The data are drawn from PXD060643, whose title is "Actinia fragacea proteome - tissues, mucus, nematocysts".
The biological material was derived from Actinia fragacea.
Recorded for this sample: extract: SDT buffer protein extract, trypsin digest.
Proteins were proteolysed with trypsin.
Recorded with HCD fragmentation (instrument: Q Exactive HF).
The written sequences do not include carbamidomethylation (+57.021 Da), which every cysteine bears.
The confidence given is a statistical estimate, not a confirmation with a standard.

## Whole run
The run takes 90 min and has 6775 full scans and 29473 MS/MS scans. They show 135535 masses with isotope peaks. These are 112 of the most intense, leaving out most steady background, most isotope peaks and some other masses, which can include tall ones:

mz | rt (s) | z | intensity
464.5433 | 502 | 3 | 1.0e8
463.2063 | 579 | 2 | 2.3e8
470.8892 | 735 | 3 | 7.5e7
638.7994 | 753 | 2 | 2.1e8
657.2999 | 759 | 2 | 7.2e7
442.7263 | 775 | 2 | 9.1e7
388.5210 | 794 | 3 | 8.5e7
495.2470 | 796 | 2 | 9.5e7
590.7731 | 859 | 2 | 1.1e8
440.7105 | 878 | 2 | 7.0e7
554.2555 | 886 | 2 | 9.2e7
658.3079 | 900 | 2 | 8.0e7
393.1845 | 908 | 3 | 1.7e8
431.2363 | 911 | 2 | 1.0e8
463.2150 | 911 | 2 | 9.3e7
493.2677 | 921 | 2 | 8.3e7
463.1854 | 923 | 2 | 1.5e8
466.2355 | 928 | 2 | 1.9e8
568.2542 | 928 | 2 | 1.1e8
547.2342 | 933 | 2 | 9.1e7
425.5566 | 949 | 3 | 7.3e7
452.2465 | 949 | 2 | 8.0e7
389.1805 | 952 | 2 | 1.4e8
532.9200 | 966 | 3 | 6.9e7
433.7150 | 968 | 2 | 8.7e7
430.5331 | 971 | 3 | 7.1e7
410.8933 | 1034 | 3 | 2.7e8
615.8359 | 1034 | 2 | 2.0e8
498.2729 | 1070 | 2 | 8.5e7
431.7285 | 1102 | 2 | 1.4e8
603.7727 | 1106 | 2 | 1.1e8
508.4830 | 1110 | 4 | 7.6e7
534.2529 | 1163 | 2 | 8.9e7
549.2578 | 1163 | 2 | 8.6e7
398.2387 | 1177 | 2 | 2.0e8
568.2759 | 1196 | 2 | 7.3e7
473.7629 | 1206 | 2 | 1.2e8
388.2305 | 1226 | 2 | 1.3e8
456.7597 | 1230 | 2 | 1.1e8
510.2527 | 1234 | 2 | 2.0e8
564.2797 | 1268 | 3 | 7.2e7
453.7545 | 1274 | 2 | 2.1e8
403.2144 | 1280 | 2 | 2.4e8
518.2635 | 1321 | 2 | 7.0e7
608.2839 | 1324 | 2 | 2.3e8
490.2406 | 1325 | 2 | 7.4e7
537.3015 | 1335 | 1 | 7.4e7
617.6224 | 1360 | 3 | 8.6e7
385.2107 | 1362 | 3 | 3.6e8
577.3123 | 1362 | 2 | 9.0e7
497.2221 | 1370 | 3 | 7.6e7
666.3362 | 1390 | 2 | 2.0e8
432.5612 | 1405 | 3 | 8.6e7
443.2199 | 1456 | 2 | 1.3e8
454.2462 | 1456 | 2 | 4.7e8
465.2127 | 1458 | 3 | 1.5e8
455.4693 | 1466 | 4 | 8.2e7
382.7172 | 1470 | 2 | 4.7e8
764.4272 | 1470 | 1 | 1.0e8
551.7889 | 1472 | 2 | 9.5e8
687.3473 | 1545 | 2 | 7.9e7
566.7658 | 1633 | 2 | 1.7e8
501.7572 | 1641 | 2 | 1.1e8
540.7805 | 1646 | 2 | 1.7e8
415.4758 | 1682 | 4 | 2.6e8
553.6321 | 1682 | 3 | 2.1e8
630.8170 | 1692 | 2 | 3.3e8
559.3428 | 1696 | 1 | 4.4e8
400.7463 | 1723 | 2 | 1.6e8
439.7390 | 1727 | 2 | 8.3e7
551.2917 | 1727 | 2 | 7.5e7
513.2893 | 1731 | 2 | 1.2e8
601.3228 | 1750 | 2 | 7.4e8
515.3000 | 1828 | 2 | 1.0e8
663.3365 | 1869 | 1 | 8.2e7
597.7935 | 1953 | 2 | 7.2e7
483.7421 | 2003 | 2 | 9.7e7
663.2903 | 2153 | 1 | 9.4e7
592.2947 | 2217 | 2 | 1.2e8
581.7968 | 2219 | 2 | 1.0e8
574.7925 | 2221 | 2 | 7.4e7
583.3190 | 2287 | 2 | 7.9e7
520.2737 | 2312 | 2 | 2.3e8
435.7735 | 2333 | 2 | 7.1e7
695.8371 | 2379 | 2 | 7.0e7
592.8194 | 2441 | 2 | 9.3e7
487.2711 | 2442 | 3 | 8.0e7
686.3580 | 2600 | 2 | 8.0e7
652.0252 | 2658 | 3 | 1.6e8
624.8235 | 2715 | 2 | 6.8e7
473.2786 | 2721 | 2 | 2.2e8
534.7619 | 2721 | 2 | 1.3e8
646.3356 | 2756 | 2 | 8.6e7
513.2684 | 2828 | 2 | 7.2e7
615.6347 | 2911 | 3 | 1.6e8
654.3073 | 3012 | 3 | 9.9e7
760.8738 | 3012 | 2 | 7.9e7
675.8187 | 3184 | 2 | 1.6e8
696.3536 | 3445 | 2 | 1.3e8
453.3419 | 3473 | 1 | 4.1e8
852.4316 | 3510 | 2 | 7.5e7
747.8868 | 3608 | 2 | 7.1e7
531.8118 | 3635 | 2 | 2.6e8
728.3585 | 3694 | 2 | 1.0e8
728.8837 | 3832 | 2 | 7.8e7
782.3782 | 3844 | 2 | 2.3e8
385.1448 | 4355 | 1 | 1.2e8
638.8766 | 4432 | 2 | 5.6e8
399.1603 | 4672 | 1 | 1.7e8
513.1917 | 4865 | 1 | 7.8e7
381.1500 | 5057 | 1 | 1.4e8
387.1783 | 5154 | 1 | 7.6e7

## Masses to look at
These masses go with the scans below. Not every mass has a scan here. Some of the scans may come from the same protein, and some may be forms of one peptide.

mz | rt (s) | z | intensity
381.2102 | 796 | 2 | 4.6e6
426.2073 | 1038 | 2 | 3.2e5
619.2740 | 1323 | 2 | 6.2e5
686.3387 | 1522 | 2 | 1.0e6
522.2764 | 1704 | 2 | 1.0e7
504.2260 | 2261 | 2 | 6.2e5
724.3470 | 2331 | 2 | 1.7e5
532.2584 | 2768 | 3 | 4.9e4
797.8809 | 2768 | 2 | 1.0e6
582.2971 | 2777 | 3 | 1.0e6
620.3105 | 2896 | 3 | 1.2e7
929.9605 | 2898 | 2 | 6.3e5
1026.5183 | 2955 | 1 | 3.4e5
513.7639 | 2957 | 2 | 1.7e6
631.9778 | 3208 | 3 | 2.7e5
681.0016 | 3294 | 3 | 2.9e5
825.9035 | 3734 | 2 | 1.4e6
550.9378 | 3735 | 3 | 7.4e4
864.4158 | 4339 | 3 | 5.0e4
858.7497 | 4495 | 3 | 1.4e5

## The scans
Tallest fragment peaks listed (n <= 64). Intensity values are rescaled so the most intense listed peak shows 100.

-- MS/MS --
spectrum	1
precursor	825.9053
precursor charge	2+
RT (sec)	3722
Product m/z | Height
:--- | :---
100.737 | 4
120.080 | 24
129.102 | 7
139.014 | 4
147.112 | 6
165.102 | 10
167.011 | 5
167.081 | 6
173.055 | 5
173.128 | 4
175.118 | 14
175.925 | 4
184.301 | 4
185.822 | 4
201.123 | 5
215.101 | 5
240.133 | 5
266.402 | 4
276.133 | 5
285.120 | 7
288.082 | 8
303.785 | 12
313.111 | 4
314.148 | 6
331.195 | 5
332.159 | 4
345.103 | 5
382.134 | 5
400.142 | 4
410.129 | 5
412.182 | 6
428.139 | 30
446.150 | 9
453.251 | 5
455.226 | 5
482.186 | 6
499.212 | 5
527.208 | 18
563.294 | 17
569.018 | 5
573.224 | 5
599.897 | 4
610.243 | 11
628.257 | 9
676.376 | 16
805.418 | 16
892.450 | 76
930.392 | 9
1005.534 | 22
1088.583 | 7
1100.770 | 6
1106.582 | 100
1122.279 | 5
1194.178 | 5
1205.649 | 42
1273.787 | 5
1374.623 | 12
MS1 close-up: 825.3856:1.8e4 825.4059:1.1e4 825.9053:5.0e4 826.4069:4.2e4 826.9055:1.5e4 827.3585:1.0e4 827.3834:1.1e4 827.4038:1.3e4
Potential peptides: {"DGDGTVTISELGTVMR": "secure"}
Protein: Calmodulin-like (LOC116305663, A0A6P8IVY9, Actinia tenebrosa)
Fragment annotation: 1106.582 -> y10; 892.450 -> y8; 1205.649 -> y11; 428.139 -> b5-H2O; 1005.534 -> y9; 527.208 -> b6-H2O; 563.294 -> y5; 805.418 -> y7; 676.376 -> y6; 175.118 -> y1; 446.150 -> b5; 628.257 -> b7-H2O; 288.082 -> b3; 201.123 -> TV internal; 345.103 -> b4; 173.055 -> b2; 332.159 -> TVM internal; 173.128 -> TV-CO internal

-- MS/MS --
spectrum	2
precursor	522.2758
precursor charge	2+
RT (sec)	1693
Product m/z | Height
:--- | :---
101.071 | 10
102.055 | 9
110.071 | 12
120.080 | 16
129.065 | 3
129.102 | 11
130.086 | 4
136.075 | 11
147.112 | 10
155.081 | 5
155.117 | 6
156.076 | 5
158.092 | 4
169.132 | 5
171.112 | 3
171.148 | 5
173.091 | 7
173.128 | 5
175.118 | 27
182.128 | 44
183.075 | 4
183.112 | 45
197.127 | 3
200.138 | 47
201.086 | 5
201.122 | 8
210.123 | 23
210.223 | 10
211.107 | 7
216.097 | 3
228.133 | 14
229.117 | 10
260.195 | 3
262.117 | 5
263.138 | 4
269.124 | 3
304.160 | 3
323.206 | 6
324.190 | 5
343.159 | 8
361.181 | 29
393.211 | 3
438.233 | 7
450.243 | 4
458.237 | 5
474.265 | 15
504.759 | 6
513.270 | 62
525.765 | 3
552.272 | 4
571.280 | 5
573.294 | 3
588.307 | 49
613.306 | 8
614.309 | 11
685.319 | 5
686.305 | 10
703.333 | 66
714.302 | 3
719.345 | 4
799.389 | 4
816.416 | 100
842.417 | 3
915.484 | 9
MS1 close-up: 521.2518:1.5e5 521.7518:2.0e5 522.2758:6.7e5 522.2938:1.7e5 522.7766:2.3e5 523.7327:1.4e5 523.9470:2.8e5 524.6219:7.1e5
Potential peptides: {"QVLDNLGER": "secure"}
Protein: Calmodulin-like (LOC116305663, A0A6P8IVY9, Actinia tenebrosa)
Fragment annotation: 816.416 -> y7; 703.333 -> y6; 513.270 -> precursor-H2O^2; 588.307 -> y5; 200.138 -> a2; 361.181 -> y3; 175.118 -> y1; 210.123 -> b2-H2O; 474.265 -> y4; 228.133 -> b2; 229.117 -> LD internal; 101.071 -> a1; 686.305 -> y6-NH3; 915.484 -> y8; 102.055 -> immonium E; 343.159 -> LDN internal; 201.122 -> LD-CO internal; 438.233 -> b4-H2O; 211.107 -> b2-NH3; 323.206 -> b3-H2O; 324.190 -> b3-NH3; 571.280 -> y5-NH3; 685.319 -> y6-H2O; 799.389 -> y7-NH3; 552.272 -> b5-H2O; 158.092 -> y1-NH3; 304.160 -> y2; 171.112 -> LG internal

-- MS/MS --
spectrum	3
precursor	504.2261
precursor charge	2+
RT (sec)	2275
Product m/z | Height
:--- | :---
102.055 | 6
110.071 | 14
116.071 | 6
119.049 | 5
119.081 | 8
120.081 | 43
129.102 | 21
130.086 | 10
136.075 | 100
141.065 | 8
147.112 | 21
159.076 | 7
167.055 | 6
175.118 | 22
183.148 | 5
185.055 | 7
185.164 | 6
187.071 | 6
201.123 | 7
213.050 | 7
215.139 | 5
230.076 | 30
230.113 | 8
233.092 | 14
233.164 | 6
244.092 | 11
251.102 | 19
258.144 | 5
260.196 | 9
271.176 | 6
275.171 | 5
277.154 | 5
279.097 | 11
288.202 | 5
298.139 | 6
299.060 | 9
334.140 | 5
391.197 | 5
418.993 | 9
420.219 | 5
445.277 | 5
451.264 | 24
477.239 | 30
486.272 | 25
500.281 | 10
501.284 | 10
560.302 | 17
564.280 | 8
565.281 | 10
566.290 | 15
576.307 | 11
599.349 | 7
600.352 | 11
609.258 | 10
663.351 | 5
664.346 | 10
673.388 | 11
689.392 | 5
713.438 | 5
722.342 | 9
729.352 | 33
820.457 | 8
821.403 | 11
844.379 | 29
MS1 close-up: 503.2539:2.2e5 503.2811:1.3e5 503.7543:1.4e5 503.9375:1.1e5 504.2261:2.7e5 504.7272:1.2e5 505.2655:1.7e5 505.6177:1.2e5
Potential peptides: {"YDYDYLR": "secure"}
Protein: Uricase (LOC116298613, A0A6P8I6M1, Actinia tenebrosa)
Fragment annotation: 136.075 -> immonium Y; 729.352 -> y5; 844.379 -> y6; 451.264 -> y3; 175.118 -> y1; 251.102 -> a2; 566.290 -> y4; 279.097 -> b2; 271.176 -> y2-NH3; 288.202 -> y2
Probably co-isolated: NEIHDIVLVGGSTR [z=3] - 244.092 -> b2; 420.219 -> y4; 477.239 -> y5; 576.307 -> y6; 609.258 -> b5; 689.392 -> y7; 722.342 -> b6

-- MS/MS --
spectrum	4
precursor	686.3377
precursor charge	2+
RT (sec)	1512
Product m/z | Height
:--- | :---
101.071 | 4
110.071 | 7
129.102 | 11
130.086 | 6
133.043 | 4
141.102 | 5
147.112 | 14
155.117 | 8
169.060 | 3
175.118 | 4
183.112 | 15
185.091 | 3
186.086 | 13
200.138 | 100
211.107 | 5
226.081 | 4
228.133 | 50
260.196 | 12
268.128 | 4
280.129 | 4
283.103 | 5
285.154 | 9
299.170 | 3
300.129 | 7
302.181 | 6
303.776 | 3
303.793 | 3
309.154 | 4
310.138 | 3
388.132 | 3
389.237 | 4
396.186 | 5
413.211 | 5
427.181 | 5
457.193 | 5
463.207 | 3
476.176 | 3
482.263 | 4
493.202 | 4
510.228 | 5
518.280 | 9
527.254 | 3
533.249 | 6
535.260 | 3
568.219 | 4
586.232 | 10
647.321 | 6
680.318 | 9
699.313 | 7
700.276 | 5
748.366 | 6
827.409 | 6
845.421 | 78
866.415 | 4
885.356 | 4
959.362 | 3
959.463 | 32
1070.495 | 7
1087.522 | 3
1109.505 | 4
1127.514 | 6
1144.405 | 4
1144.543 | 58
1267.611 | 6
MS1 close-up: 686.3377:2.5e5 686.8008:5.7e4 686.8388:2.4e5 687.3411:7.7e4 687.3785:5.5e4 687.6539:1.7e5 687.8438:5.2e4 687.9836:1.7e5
Potential peptides: {"NLGQNPTEEEIK": "secure"}
Protein: Calmodulin-like (LOC116305663, A0A6P8IVY9, Actinia tenebrosa)
Fragment annotation: 200.138 -> a2; 845.421 -> y7; 1144.543 -> y10; 228.133 -> b2; 959.463 -> y8; 147.112 -> y1; 186.086 -> GQ internal; 260.196 -> y2; 129.102 -> y1-H2O; 586.232 -> PTEEE internal; 518.280 -> y4; 285.154 -> b3; 699.313 -> PTEEEI internal; 300.129 -> GQN internal; 1070.495 -> y9-NH3; 827.409 -> y7-H2O; 1127.514 -> y10-NH3; 130.086 -> y1-NH3; 748.366 -> y6; 647.321 -> y5; 396.186 -> b4-NH3; 211.107 -> b2-NH3; 510.228 -> b5-NH3; 413.211 -> b4; 457.193 -> PTEE internal; 101.071 -> immonium Q; 389.237 -> y3; 268.128 -> b3-NH3; 535.260 -> y9-H2O^2; 299.170 -> LGQ internal; 388.132 -> EEE internal; 1087.522 -> y9; 527.254 -> b5

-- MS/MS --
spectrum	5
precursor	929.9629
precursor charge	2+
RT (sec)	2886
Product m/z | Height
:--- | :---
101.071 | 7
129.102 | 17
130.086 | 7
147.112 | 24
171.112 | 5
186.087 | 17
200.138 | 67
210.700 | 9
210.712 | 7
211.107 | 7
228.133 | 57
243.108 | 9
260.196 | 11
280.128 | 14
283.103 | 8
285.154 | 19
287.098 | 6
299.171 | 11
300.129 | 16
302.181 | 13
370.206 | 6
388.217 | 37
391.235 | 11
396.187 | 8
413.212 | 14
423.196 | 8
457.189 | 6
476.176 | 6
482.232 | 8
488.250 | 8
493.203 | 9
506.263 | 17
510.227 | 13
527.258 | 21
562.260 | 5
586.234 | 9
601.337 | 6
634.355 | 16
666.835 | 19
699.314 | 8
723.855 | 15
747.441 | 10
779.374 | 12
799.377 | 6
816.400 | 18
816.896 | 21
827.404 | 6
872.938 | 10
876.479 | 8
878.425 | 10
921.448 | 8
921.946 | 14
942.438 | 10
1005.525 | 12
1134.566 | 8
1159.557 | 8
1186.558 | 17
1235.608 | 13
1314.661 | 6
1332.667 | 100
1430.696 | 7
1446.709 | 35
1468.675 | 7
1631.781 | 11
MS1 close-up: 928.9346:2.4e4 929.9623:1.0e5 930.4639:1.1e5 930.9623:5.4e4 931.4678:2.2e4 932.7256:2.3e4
Against scan 4, the neutral mass is about 487.25 Da heavier. The peaks in common include scan 4's b2, b3, b4, b5, y1 and y2. Moved by the same mass: that scan's y3 to 876.479 (y7 here), y4 to 1005.525 (y8 here), y5 to 1134.566 (y9 here), y6 to 1235.608 (y10 here), y7 to 1332.667 (y11 here).
Potential peptides: {"NLGQNPTEEEIKDMIK": "secure"}
Protein: Calmodulin-like (LOC116305663, A0A6P8IVY9, Actinia tenebrosa)
Fragment annotation: 1332.667 -> y11; 200.138 -> a2; 228.133 -> b2; 1446.709 -> y12; 147.112 -> y1; 816.896 -> y14^2+i; 527.258 -> b5; 285.154 -> b3; 666.835 -> y11^2; 816.400 -> y14^2; 129.102 -> y1-H2O; 506.263 -> y4; 186.087 -> GQ internal; 300.129 -> GQN internal; 634.355 -> y5; 723.855 -> y12^2; 413.212 -> b4; 921.946 -> precursor-NH3^2+i; 510.227 -> b5-NH3; 1235.608 -> y10; 1005.525 -> y8; 779.374 -> y13-NH3^2; 1631.781 -> y14; 260.196 -> y2; 391.235 -> y3; 299.171 -> LGQ internal; 872.938 -> y15^2; 747.441 -> y6; 586.234 -> PTEEE internal; 243.108 -> QN internal; 396.187 -> b4-NH3; 921.448 -> precursor-NH3^2; 876.479 -> y7; 1134.566 -> y9; 699.314 -> PTEEEI internal; 488.250 -> y4-H2O; 211.107 -> b2-NH3; 130.086 -> y1-NH3; 101.071 -> immonium Q; 1468.675 -> b13; 1314.661 -> y11-H2O; 457.189 -> PTEE internal; 171.112 -> LG internal

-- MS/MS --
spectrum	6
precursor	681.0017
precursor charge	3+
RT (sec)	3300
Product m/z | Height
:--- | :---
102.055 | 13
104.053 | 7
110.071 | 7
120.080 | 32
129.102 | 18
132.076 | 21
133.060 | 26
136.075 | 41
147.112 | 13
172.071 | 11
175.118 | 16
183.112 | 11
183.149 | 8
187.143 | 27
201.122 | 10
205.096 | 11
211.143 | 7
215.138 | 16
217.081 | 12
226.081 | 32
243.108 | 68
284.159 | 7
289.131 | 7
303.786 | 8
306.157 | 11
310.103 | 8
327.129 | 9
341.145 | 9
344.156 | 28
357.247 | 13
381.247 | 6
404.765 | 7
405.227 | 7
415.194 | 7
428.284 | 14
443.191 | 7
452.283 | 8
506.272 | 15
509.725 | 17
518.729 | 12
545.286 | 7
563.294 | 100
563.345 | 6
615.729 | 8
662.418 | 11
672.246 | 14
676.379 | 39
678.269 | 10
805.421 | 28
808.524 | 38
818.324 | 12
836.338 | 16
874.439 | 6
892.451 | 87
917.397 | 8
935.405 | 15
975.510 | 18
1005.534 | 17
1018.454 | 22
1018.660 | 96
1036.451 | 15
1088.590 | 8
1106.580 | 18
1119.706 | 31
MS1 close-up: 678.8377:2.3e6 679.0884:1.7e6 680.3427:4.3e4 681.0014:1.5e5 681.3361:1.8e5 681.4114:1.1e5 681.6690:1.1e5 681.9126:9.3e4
Against scan 1, the neutral mass is about 390.19 Da heavier. Recurring here: scan 1's y1, y5, y6, y7, y8, y9 and y10. Shifted by that mass: that scan's b3 to 678.269 (b6 here), b5 to 836.338 (b8 here).
Potential peptides: {"FDKDGDGTVTISELGTVMR": "secure"}
Protein: Calmodulin-like (LOC116305663, A0A6P8IVY9, Actinia tenebrosa)
Fragment annotation: 563.294 -> y5; 892.451 -> y8; 676.379 -> y6; 120.080 -> immonium F; 805.421 -> y7; 187.143 -> TI-CO internal; 1106.580 -> y10; 509.725 -> b10-H2O^2; 1005.534 -> y9; 836.338 -> b8; 215.138 -> TI internal; 175.118 -> y1; 935.405 -> b9; 506.272 -> y4; 1036.451 -> b10; 102.055 -> immonium E; 818.324 -> b8-H2O; 518.729 -> b10^2; 217.081 -> SE internal; 306.157 -> y2; 183.112 -> TV-H2O internal; 201.122 -> TV internal; 678.269 -> b6; 917.397 -> b9-H2O; 104.053 -> immonium M; 289.131 -> y2-NH3; 405.227 -> y3; 545.286 -> y5-H2O; 874.439 -> y8-H2O

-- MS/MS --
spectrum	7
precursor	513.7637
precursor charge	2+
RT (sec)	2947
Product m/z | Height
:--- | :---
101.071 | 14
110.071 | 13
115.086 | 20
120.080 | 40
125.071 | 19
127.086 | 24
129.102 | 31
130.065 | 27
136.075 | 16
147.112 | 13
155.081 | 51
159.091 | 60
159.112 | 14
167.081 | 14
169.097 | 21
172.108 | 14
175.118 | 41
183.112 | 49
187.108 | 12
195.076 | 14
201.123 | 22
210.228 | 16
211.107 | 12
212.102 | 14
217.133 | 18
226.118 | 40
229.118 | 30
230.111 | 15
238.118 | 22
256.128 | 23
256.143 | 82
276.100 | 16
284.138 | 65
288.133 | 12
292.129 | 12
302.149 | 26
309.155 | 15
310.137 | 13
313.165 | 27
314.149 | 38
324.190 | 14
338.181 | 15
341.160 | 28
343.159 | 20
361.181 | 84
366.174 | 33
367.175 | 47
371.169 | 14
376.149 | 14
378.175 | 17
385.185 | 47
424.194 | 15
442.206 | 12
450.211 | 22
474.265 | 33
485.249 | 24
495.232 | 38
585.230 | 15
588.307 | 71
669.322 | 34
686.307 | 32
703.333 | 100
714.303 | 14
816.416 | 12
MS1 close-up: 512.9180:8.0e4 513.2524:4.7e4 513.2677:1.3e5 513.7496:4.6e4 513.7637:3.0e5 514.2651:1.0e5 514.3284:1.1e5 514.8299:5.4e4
Against scan 2, this peptide measures about 17.02 Da lighter. Recurring here: that scan's y1, y3, y4, y5, y6 and y7. Shifted by that mass: that scan's b2 to 211.107.
Potential peptides: {"(pyro)-QVLDNLGER": "secure"}
Protein: Calmodulin-like (LOC116305663, A0A6P8IVY9, Actinia tenebrosa)
Fragment annotation: 703.333 -> y6; 361.181 -> y3; 588.307 -> y5; 183.112 -> a2; 175.118 -> y1; 474.265 -> y4; 686.307 -> y6-NH3; 343.159 -> LDN internal; 324.190 -> b3; 101.071 -> immonium Q; 816.416 -> y7; 211.107 -> b2

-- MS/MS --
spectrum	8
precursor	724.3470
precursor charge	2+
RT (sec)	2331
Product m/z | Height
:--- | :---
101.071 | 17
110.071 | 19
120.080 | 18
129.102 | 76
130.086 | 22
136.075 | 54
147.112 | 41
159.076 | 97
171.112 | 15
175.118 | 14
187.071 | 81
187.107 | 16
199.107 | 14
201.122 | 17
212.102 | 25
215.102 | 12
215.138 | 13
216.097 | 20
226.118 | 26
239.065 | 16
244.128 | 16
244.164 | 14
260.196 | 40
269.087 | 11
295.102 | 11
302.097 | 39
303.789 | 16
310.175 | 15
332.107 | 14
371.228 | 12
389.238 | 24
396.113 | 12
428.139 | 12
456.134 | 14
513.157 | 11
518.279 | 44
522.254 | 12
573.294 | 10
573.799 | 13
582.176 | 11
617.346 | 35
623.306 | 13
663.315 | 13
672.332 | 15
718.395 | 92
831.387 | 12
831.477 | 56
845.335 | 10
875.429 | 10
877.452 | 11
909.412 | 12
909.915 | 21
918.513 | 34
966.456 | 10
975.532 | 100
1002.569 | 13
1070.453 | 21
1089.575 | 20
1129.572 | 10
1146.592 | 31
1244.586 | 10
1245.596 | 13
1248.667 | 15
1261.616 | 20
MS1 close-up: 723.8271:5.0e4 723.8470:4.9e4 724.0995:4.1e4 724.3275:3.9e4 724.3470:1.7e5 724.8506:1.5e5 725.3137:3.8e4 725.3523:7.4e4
Potential peptides: {"DADGNGSITVEELK": "secure"}
Protein: Calmodulin-like (LOC116305663, A0A6P8IVY9, Actinia tenebrosa)
Fragment annotation: 975.532 -> y9; 159.076 -> a2; 718.395 -> y6; 187.071 -> b2; 129.102 -> y1-H2O; 831.477 -> y7; 518.279 -> y4; 147.112 -> y1; 260.196 -> y2; 302.097 -> b3; 617.346 -> y5; 918.513 -> y8; 1146.592 -> y11; 389.238 -> y3; 130.086 -> y1-NH3; 1261.616 -> y12; 1089.575 -> y10; 201.122 -> SI internal; 456.134 -> b5-NH3; 573.799 -> y11^2; 1245.596 -> y12-NH3+i; 215.138 -> IT internal; 371.228 -> y3-H2O; 513.157 -> b6-NH3; 1244.586 -> y12-NH3; 1129.572 -> y11-NH3

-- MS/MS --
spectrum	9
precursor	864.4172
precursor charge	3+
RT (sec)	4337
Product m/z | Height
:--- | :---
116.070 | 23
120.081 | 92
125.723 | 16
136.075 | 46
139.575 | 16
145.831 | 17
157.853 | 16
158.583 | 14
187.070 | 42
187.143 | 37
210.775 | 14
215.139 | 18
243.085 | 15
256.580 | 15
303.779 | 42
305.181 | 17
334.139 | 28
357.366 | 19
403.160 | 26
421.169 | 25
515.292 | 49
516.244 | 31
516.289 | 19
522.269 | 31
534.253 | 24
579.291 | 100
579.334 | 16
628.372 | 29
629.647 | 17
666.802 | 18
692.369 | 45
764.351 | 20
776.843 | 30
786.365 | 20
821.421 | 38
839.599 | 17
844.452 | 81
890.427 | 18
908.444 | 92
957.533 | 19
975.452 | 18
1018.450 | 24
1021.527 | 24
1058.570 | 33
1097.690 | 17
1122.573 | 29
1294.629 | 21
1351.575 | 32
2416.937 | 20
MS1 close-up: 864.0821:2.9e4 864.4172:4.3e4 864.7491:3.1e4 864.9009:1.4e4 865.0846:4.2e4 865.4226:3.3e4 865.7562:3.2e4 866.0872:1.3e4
Potential peptides: {"DAFSLFDKDGDGTVTISELGTVM(ox)R selected as M+1": "probable"}
Protein: Calmodulin-like (LOC116305663, A0A6P8IVY9, Actinia tenebrosa)
Fragment annotation: 579.291 -> y5; 908.444 -> y8; 120.081 -> immonium F; 844.452 -> y8-CH4SO; 515.292 -> y5-CH4SO; 692.369 -> y6; 187.070 -> b2; 821.421 -> y7; 187.143 -> TI-CO internal; 1351.575 -> b13-H2O; 516.244 -> b5-H2O; 522.269 -> y4; 776.843 -> b15-NH3^2; 1122.573 -> y10; 628.372 -> y6-CH4SO; 334.139 -> b3; 403.160 -> b4-H2O; 421.169 -> b4; 534.253 -> b5; 1021.527 -> y9; 957.533 -> y9-CH4SO; 890.427 -> y8-H2O; 215.139 -> TI internal

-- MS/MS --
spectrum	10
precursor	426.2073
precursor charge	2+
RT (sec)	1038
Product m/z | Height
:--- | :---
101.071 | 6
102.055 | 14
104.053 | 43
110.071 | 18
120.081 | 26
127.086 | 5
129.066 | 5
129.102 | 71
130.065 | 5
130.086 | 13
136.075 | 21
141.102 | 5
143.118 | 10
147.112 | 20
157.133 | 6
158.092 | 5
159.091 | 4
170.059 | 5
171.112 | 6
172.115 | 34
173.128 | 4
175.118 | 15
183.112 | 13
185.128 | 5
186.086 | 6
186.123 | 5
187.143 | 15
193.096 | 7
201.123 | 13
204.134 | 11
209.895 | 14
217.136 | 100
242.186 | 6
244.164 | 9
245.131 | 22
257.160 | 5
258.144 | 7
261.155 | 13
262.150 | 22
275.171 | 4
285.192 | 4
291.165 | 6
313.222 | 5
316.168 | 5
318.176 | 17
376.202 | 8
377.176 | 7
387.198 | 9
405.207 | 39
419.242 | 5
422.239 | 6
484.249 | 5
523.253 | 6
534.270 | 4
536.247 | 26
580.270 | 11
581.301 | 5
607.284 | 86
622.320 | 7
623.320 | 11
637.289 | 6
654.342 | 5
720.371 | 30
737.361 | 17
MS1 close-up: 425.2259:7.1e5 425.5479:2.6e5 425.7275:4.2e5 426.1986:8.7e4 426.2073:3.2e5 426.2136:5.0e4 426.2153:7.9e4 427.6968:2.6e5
Potential peptides: {"MLAMSGGGK": "secure"}
Protein: Calmodulin-like (LOC116305663, A0A6P8IVY9, Actinia tenebrosa)
Fragment annotation: 217.136 -> a2; 607.284 -> y7; 129.102 -> y1-H2O; 104.053 -> immonium M; 405.207 -> y5; 720.371 -> y8; 536.247 -> y6; 245.131 -> b2; 147.112 -> y1; 318.176 -> y4; 130.086 -> y1-NH3; 261.155 -> y3; 204.134 -> y2; 387.198 -> y5-H2O; 157.133 -> LA-CO internal; 185.128 -> LA internal; 316.168 -> b3; 186.123 -> y2-H2O

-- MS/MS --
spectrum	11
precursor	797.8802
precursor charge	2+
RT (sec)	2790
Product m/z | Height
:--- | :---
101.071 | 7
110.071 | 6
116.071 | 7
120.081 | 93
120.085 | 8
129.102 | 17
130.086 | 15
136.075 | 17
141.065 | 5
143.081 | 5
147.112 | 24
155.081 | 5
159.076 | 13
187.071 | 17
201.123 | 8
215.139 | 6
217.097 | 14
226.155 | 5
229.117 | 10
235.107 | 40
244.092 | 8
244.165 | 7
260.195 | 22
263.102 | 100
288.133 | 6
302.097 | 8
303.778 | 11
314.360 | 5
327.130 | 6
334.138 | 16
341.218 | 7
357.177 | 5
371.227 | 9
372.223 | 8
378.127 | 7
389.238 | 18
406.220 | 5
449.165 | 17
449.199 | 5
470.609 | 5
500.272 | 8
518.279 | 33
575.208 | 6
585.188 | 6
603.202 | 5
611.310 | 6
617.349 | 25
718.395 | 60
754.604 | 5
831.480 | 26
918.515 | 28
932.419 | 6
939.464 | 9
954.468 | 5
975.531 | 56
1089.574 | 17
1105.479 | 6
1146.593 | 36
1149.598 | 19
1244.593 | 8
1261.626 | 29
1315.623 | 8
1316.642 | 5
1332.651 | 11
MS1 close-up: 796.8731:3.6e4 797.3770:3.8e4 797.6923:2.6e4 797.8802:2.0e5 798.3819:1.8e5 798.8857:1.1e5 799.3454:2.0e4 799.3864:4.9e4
Against scan 8, the neutral mass is about 147.07 Da heavier. Recurring here: that scan's y5, y6, y7, y8, y9, y10, y11 and y12. Moved by the same mass: scan 8's b2 to 334.138 (b3 here), b3 to 449.165 (b4 here).
Potential peptides: {"FDADGNGSITVEELK": "secure"}
Protein: Calmodulin-like (LOC116305663, A0A6P8IVY9, Actinia tenebrosa)
Fragment annotation: 263.102 -> b2; 120.081 -> immonium F; 718.395 -> y6; 975.531 -> y9; 235.107 -> a2; 1146.593 -> y11; 518.279 -> y4; 1261.626 -> y12; 918.515 -> y8; 831.480 -> y7; 617.349 -> y5; 147.112 -> y1; 260.195 -> y2; 389.238 -> y3; 129.102 -> y1-H2O; 187.071 -> DA internal; 1089.574 -> y10; 449.165 -> b4; 334.138 -> b3; 130.086 -> y1-NH3; 159.076 -> DA-CO internal; 1332.651 -> y13; 229.117 -> VE internal; 371.227 -> y3-H2O; 244.092 -> ADG internal; 1244.593 -> y12-NH3; 201.123 -> SI internal; 500.272 -> y4-H2O; 302.097 -> DAD internal; 1315.623 -> y13-NH3; 215.139 -> IT internal; 603.202 -> b6-NH3

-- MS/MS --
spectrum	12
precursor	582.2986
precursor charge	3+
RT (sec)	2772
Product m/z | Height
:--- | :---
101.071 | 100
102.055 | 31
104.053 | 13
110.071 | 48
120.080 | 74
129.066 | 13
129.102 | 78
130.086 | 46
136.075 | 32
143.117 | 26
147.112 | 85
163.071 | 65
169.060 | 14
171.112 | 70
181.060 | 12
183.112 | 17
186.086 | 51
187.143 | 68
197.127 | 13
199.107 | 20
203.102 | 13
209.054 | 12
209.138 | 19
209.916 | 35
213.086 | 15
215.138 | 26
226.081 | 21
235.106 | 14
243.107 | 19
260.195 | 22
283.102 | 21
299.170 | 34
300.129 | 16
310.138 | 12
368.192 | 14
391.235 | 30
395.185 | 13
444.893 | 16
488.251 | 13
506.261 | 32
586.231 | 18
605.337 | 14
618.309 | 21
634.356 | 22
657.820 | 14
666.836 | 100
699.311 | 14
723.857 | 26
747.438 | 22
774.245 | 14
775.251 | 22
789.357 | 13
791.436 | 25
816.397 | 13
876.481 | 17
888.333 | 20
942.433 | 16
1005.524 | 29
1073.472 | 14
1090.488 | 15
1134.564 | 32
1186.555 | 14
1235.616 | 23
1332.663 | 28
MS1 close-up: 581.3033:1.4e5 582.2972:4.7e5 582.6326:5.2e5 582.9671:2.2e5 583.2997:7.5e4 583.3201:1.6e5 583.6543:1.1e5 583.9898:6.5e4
Compared with scan 5, the neutral mass is about 114.04 Da lighter. Recurring here: that scan's y7, y8, y9, y10, y11, y11^2, y12^2 and y14^2. Moved by the same mass: scan 5's b3 to 171.112 (b2 here), b4 to 299.170 (b3 here).
Potential peptides: {"LGQNPTEEEIKDMIK": "secure"}
Protein: Calmodulin-like (LOC116305663, A0A6P8IVY9, Actinia tenebrosa)
Fragment annotation: 666.836 -> y11^2; 101.071 -> immonium Q; 147.112 -> y1; 129.102 -> y1-H2O; 171.112 -> b2; 130.086 -> y1-NH3; 299.170 -> b3; 506.261 -> y4; 1134.564 -> y9; 102.055 -> immonium E; 391.235 -> y3; 1005.524 -> y8; 1332.663 -> y11; 723.857 -> y12^2; 143.117 -> a2; 1235.616 -> y10; 634.356 -> y5; 260.195 -> y2; 747.438 -> y6; 618.309 -> y10^2; 586.231 -> PTEEE internal; 876.481 -> y7; 300.129 -> GQN internal; 699.311 -> PTEEEI internal; 104.053 -> immonium M; 488.251 -> y4-H2O; 816.397 -> y14^2

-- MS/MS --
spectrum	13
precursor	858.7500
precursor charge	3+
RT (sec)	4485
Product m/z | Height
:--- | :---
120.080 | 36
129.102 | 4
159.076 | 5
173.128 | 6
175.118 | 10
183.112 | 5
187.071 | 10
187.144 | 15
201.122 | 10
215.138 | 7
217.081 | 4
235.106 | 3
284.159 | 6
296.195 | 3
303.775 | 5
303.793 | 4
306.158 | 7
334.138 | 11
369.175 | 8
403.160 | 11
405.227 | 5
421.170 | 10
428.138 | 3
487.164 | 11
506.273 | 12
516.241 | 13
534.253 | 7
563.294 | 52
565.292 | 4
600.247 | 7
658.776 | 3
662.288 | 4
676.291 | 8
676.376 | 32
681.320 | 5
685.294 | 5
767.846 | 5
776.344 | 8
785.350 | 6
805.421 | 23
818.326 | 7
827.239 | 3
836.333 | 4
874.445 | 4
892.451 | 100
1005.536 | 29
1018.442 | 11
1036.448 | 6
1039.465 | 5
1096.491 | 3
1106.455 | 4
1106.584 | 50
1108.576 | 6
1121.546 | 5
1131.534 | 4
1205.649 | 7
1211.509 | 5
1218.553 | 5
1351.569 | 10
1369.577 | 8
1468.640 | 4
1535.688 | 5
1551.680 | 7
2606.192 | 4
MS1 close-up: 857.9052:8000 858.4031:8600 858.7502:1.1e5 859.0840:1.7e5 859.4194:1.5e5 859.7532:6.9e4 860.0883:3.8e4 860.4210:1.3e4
Against scan 6, the neutral mass is about 533.24 Da heavier. The peaks in common include scan 6's y3, y4, y5, y6, y7, y8, y9 and y10. Moved by the same mass, divided by the ion's charge: scan 6's b6 to 1211.509 (b11 here), b8 to 1369.577 (b13 here), b9 to 1468.640 (b14 here), b10^2 to 785.350 (b15^2 here).
Potential peptides: {"DAFSLFDKDGDGTVTISELGTVMR": "secure"}
Protein: Calmodulin-like (LOC116305663, A0A6P8IVY9, Actinia tenebrosa)
Fragment annotation: 892.451 -> y8; 563.294 -> y5; 1106.584 -> y10; 120.080 -> immonium F; 676.376 -> y6; 1005.536 -> y9; 805.421 -> y7; 187.144 -> TI-CO internal; 516.241 -> b5-H2O; 506.273 -> y4; 403.160 -> b4-H2O; 334.138 -> b3; 187.071 -> b2; 175.118 -> y1; 1351.569 -> b13-H2O; 421.170 -> b4; 201.122 -> SL internal; 776.344 -> b15-H2O^2; 1369.577 -> b13; 676.291 -> b13-H2O^2; 534.253 -> b5; 1551.680 -> b15-H2O; 1205.649 -> y11; 215.138 -> TI internal; 306.158 -> y2; 173.128 -> SL-CO internal; 785.350 -> b15^2; 405.227 -> y3; 159.076 -> a2; 1211.509 -> b11; 183.112 -> SL-H2O internal; 1039.465 -> b9; 681.320 -> b6; 685.294 -> b13^2; 1468.640 -> b14; 874.445 -> y8-H2O; 217.081 -> SE internal; 1096.491 -> b10; 235.106 -> FS internal

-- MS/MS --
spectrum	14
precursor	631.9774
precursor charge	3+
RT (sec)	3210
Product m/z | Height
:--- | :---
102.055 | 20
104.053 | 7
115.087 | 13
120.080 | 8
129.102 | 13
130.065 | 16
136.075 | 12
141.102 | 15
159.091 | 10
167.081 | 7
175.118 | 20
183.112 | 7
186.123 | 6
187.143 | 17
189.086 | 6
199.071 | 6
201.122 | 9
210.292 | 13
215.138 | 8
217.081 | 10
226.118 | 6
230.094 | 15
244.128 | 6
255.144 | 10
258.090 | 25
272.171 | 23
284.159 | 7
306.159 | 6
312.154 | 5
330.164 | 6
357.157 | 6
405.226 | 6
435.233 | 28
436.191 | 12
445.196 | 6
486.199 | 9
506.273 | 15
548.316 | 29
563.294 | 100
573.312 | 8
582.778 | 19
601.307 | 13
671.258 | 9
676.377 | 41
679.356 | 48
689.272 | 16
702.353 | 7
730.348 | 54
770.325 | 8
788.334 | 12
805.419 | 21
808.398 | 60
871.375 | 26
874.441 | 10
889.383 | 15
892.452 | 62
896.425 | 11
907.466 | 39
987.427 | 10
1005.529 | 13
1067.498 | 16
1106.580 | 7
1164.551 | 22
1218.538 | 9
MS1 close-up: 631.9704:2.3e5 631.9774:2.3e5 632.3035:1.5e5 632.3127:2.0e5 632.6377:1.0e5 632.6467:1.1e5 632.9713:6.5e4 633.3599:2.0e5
Compared with scan 6, the neutral mass is about 147.07 Da lighter. Recurring here: that scan's y3, y4, y5, y6, y7, y8, y9 and y10. Moved by the same mass, divided by the ion's charge: that scan's b8 to 689.272 (b7 here), b9 to 788.334 (b8 here), b10 to 889.383 (b9 here), b10^2 to 445.196 (b9^2 here).
Potential peptides: {"DKDGDGTVTISELGTVMR": "secure"}
Protein: Calmodulin-like (LOC116305663, A0A6P8IVY9, Actinia tenebrosa)
Fragment annotation: 563.294 -> y5; 892.452 -> y8; 676.377 -> y6; 871.375 -> b9-H2O; 805.419 -> y7; 102.055 -> immonium E; 175.118 -> y1; 689.272 -> b7; 889.383 -> b9; 506.273 -> y4; 1005.529 -> y9; 788.334 -> b8; 436.191 -> b9-H2O^2; 874.441 -> y8-H2O; 671.258 -> b7-H2O; 1218.538 -> b12; 770.325 -> b8-H2O; 1106.580 -> y10; 104.053 -> immonium M; 226.118 -> b2-H2O; 306.159 -> y2; 445.196 -> b9^2; 405.226 -> y3; 330.164 -> ISE internal; 244.128 -> b2; 312.154 -> ISE-H2O internal

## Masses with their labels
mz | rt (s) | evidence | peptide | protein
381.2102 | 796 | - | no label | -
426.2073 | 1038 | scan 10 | MLAMSGGGK | Calmodulin-like (A0A6P8IVY9)
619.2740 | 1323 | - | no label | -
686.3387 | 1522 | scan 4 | NLGQNPTEEEIK | Calmodulin-like (A0A6P8IVY9)
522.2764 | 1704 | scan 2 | QVLDNLGER | Calmodulin-like (A0A6P8IVY9)
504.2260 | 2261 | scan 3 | YDYDYLR | Uricase (A0A6P8I6M1)
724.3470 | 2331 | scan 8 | DADGNGSITVEELK | Calmodulin-like (A0A6P8IVY9)
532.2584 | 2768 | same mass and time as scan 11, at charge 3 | FDADGNGSITVEELK | Calmodulin-like (A0A6P8IVY9)
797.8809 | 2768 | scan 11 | FDADGNGSITVEELK | Calmodulin-like (A0A6P8IVY9)
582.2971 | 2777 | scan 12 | LGQNPTEEEIKDMIK | Calmodulin-like (A0A6P8IVY9)
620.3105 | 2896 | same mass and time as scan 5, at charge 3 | NLGQNPTEEEIKDMIK | Calmodulin-like (A0A6P8IVY9)
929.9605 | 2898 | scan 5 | NLGQNPTEEEIKDMIK | Calmodulin-like (A0A6P8IVY9)
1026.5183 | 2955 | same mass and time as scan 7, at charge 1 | (pyro)-QVLDNLGER | Calmodulin-like (A0A6P8IVY9)
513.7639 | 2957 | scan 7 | (pyro)-QVLDNLGER | Calmodulin-like (A0A6P8IVY9)
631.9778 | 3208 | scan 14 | DKDGDGTVTISELGTVMR | Calmodulin-like (A0A6P8IVY9)
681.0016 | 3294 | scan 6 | FDKDGDGTVTISELGTVMR | Calmodulin-like (A0A6P8IVY9)
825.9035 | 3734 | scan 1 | DGDGTVTISELGTVMR | Calmodulin-like (A0A6P8IVY9)
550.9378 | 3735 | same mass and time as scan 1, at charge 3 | DGDGTVTISELGTVMR | Calmodulin-like (A0A6P8IVY9)
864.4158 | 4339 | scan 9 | DAFSLFDKDGDGTVTISELGTVM(ox)R selected as M+1 | Calmodulin-like (A0A6P8IVY9)
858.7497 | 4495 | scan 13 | DAFSLFDKDGDGTVTISELGTVMR | Calmodulin-like (A0A6P8IVY9)

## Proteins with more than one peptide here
- Scans 1, 2, 4, 5, 6, 7, 8, 9, 10, 11, 12, 13 and 14: 11 peptides of Calmodulin-like (LOC116305663, A0A6P8IVY9, Actinia tenebrosa). These scans cover residues 15-54, 93-116 and 146-154 of its 154 residues.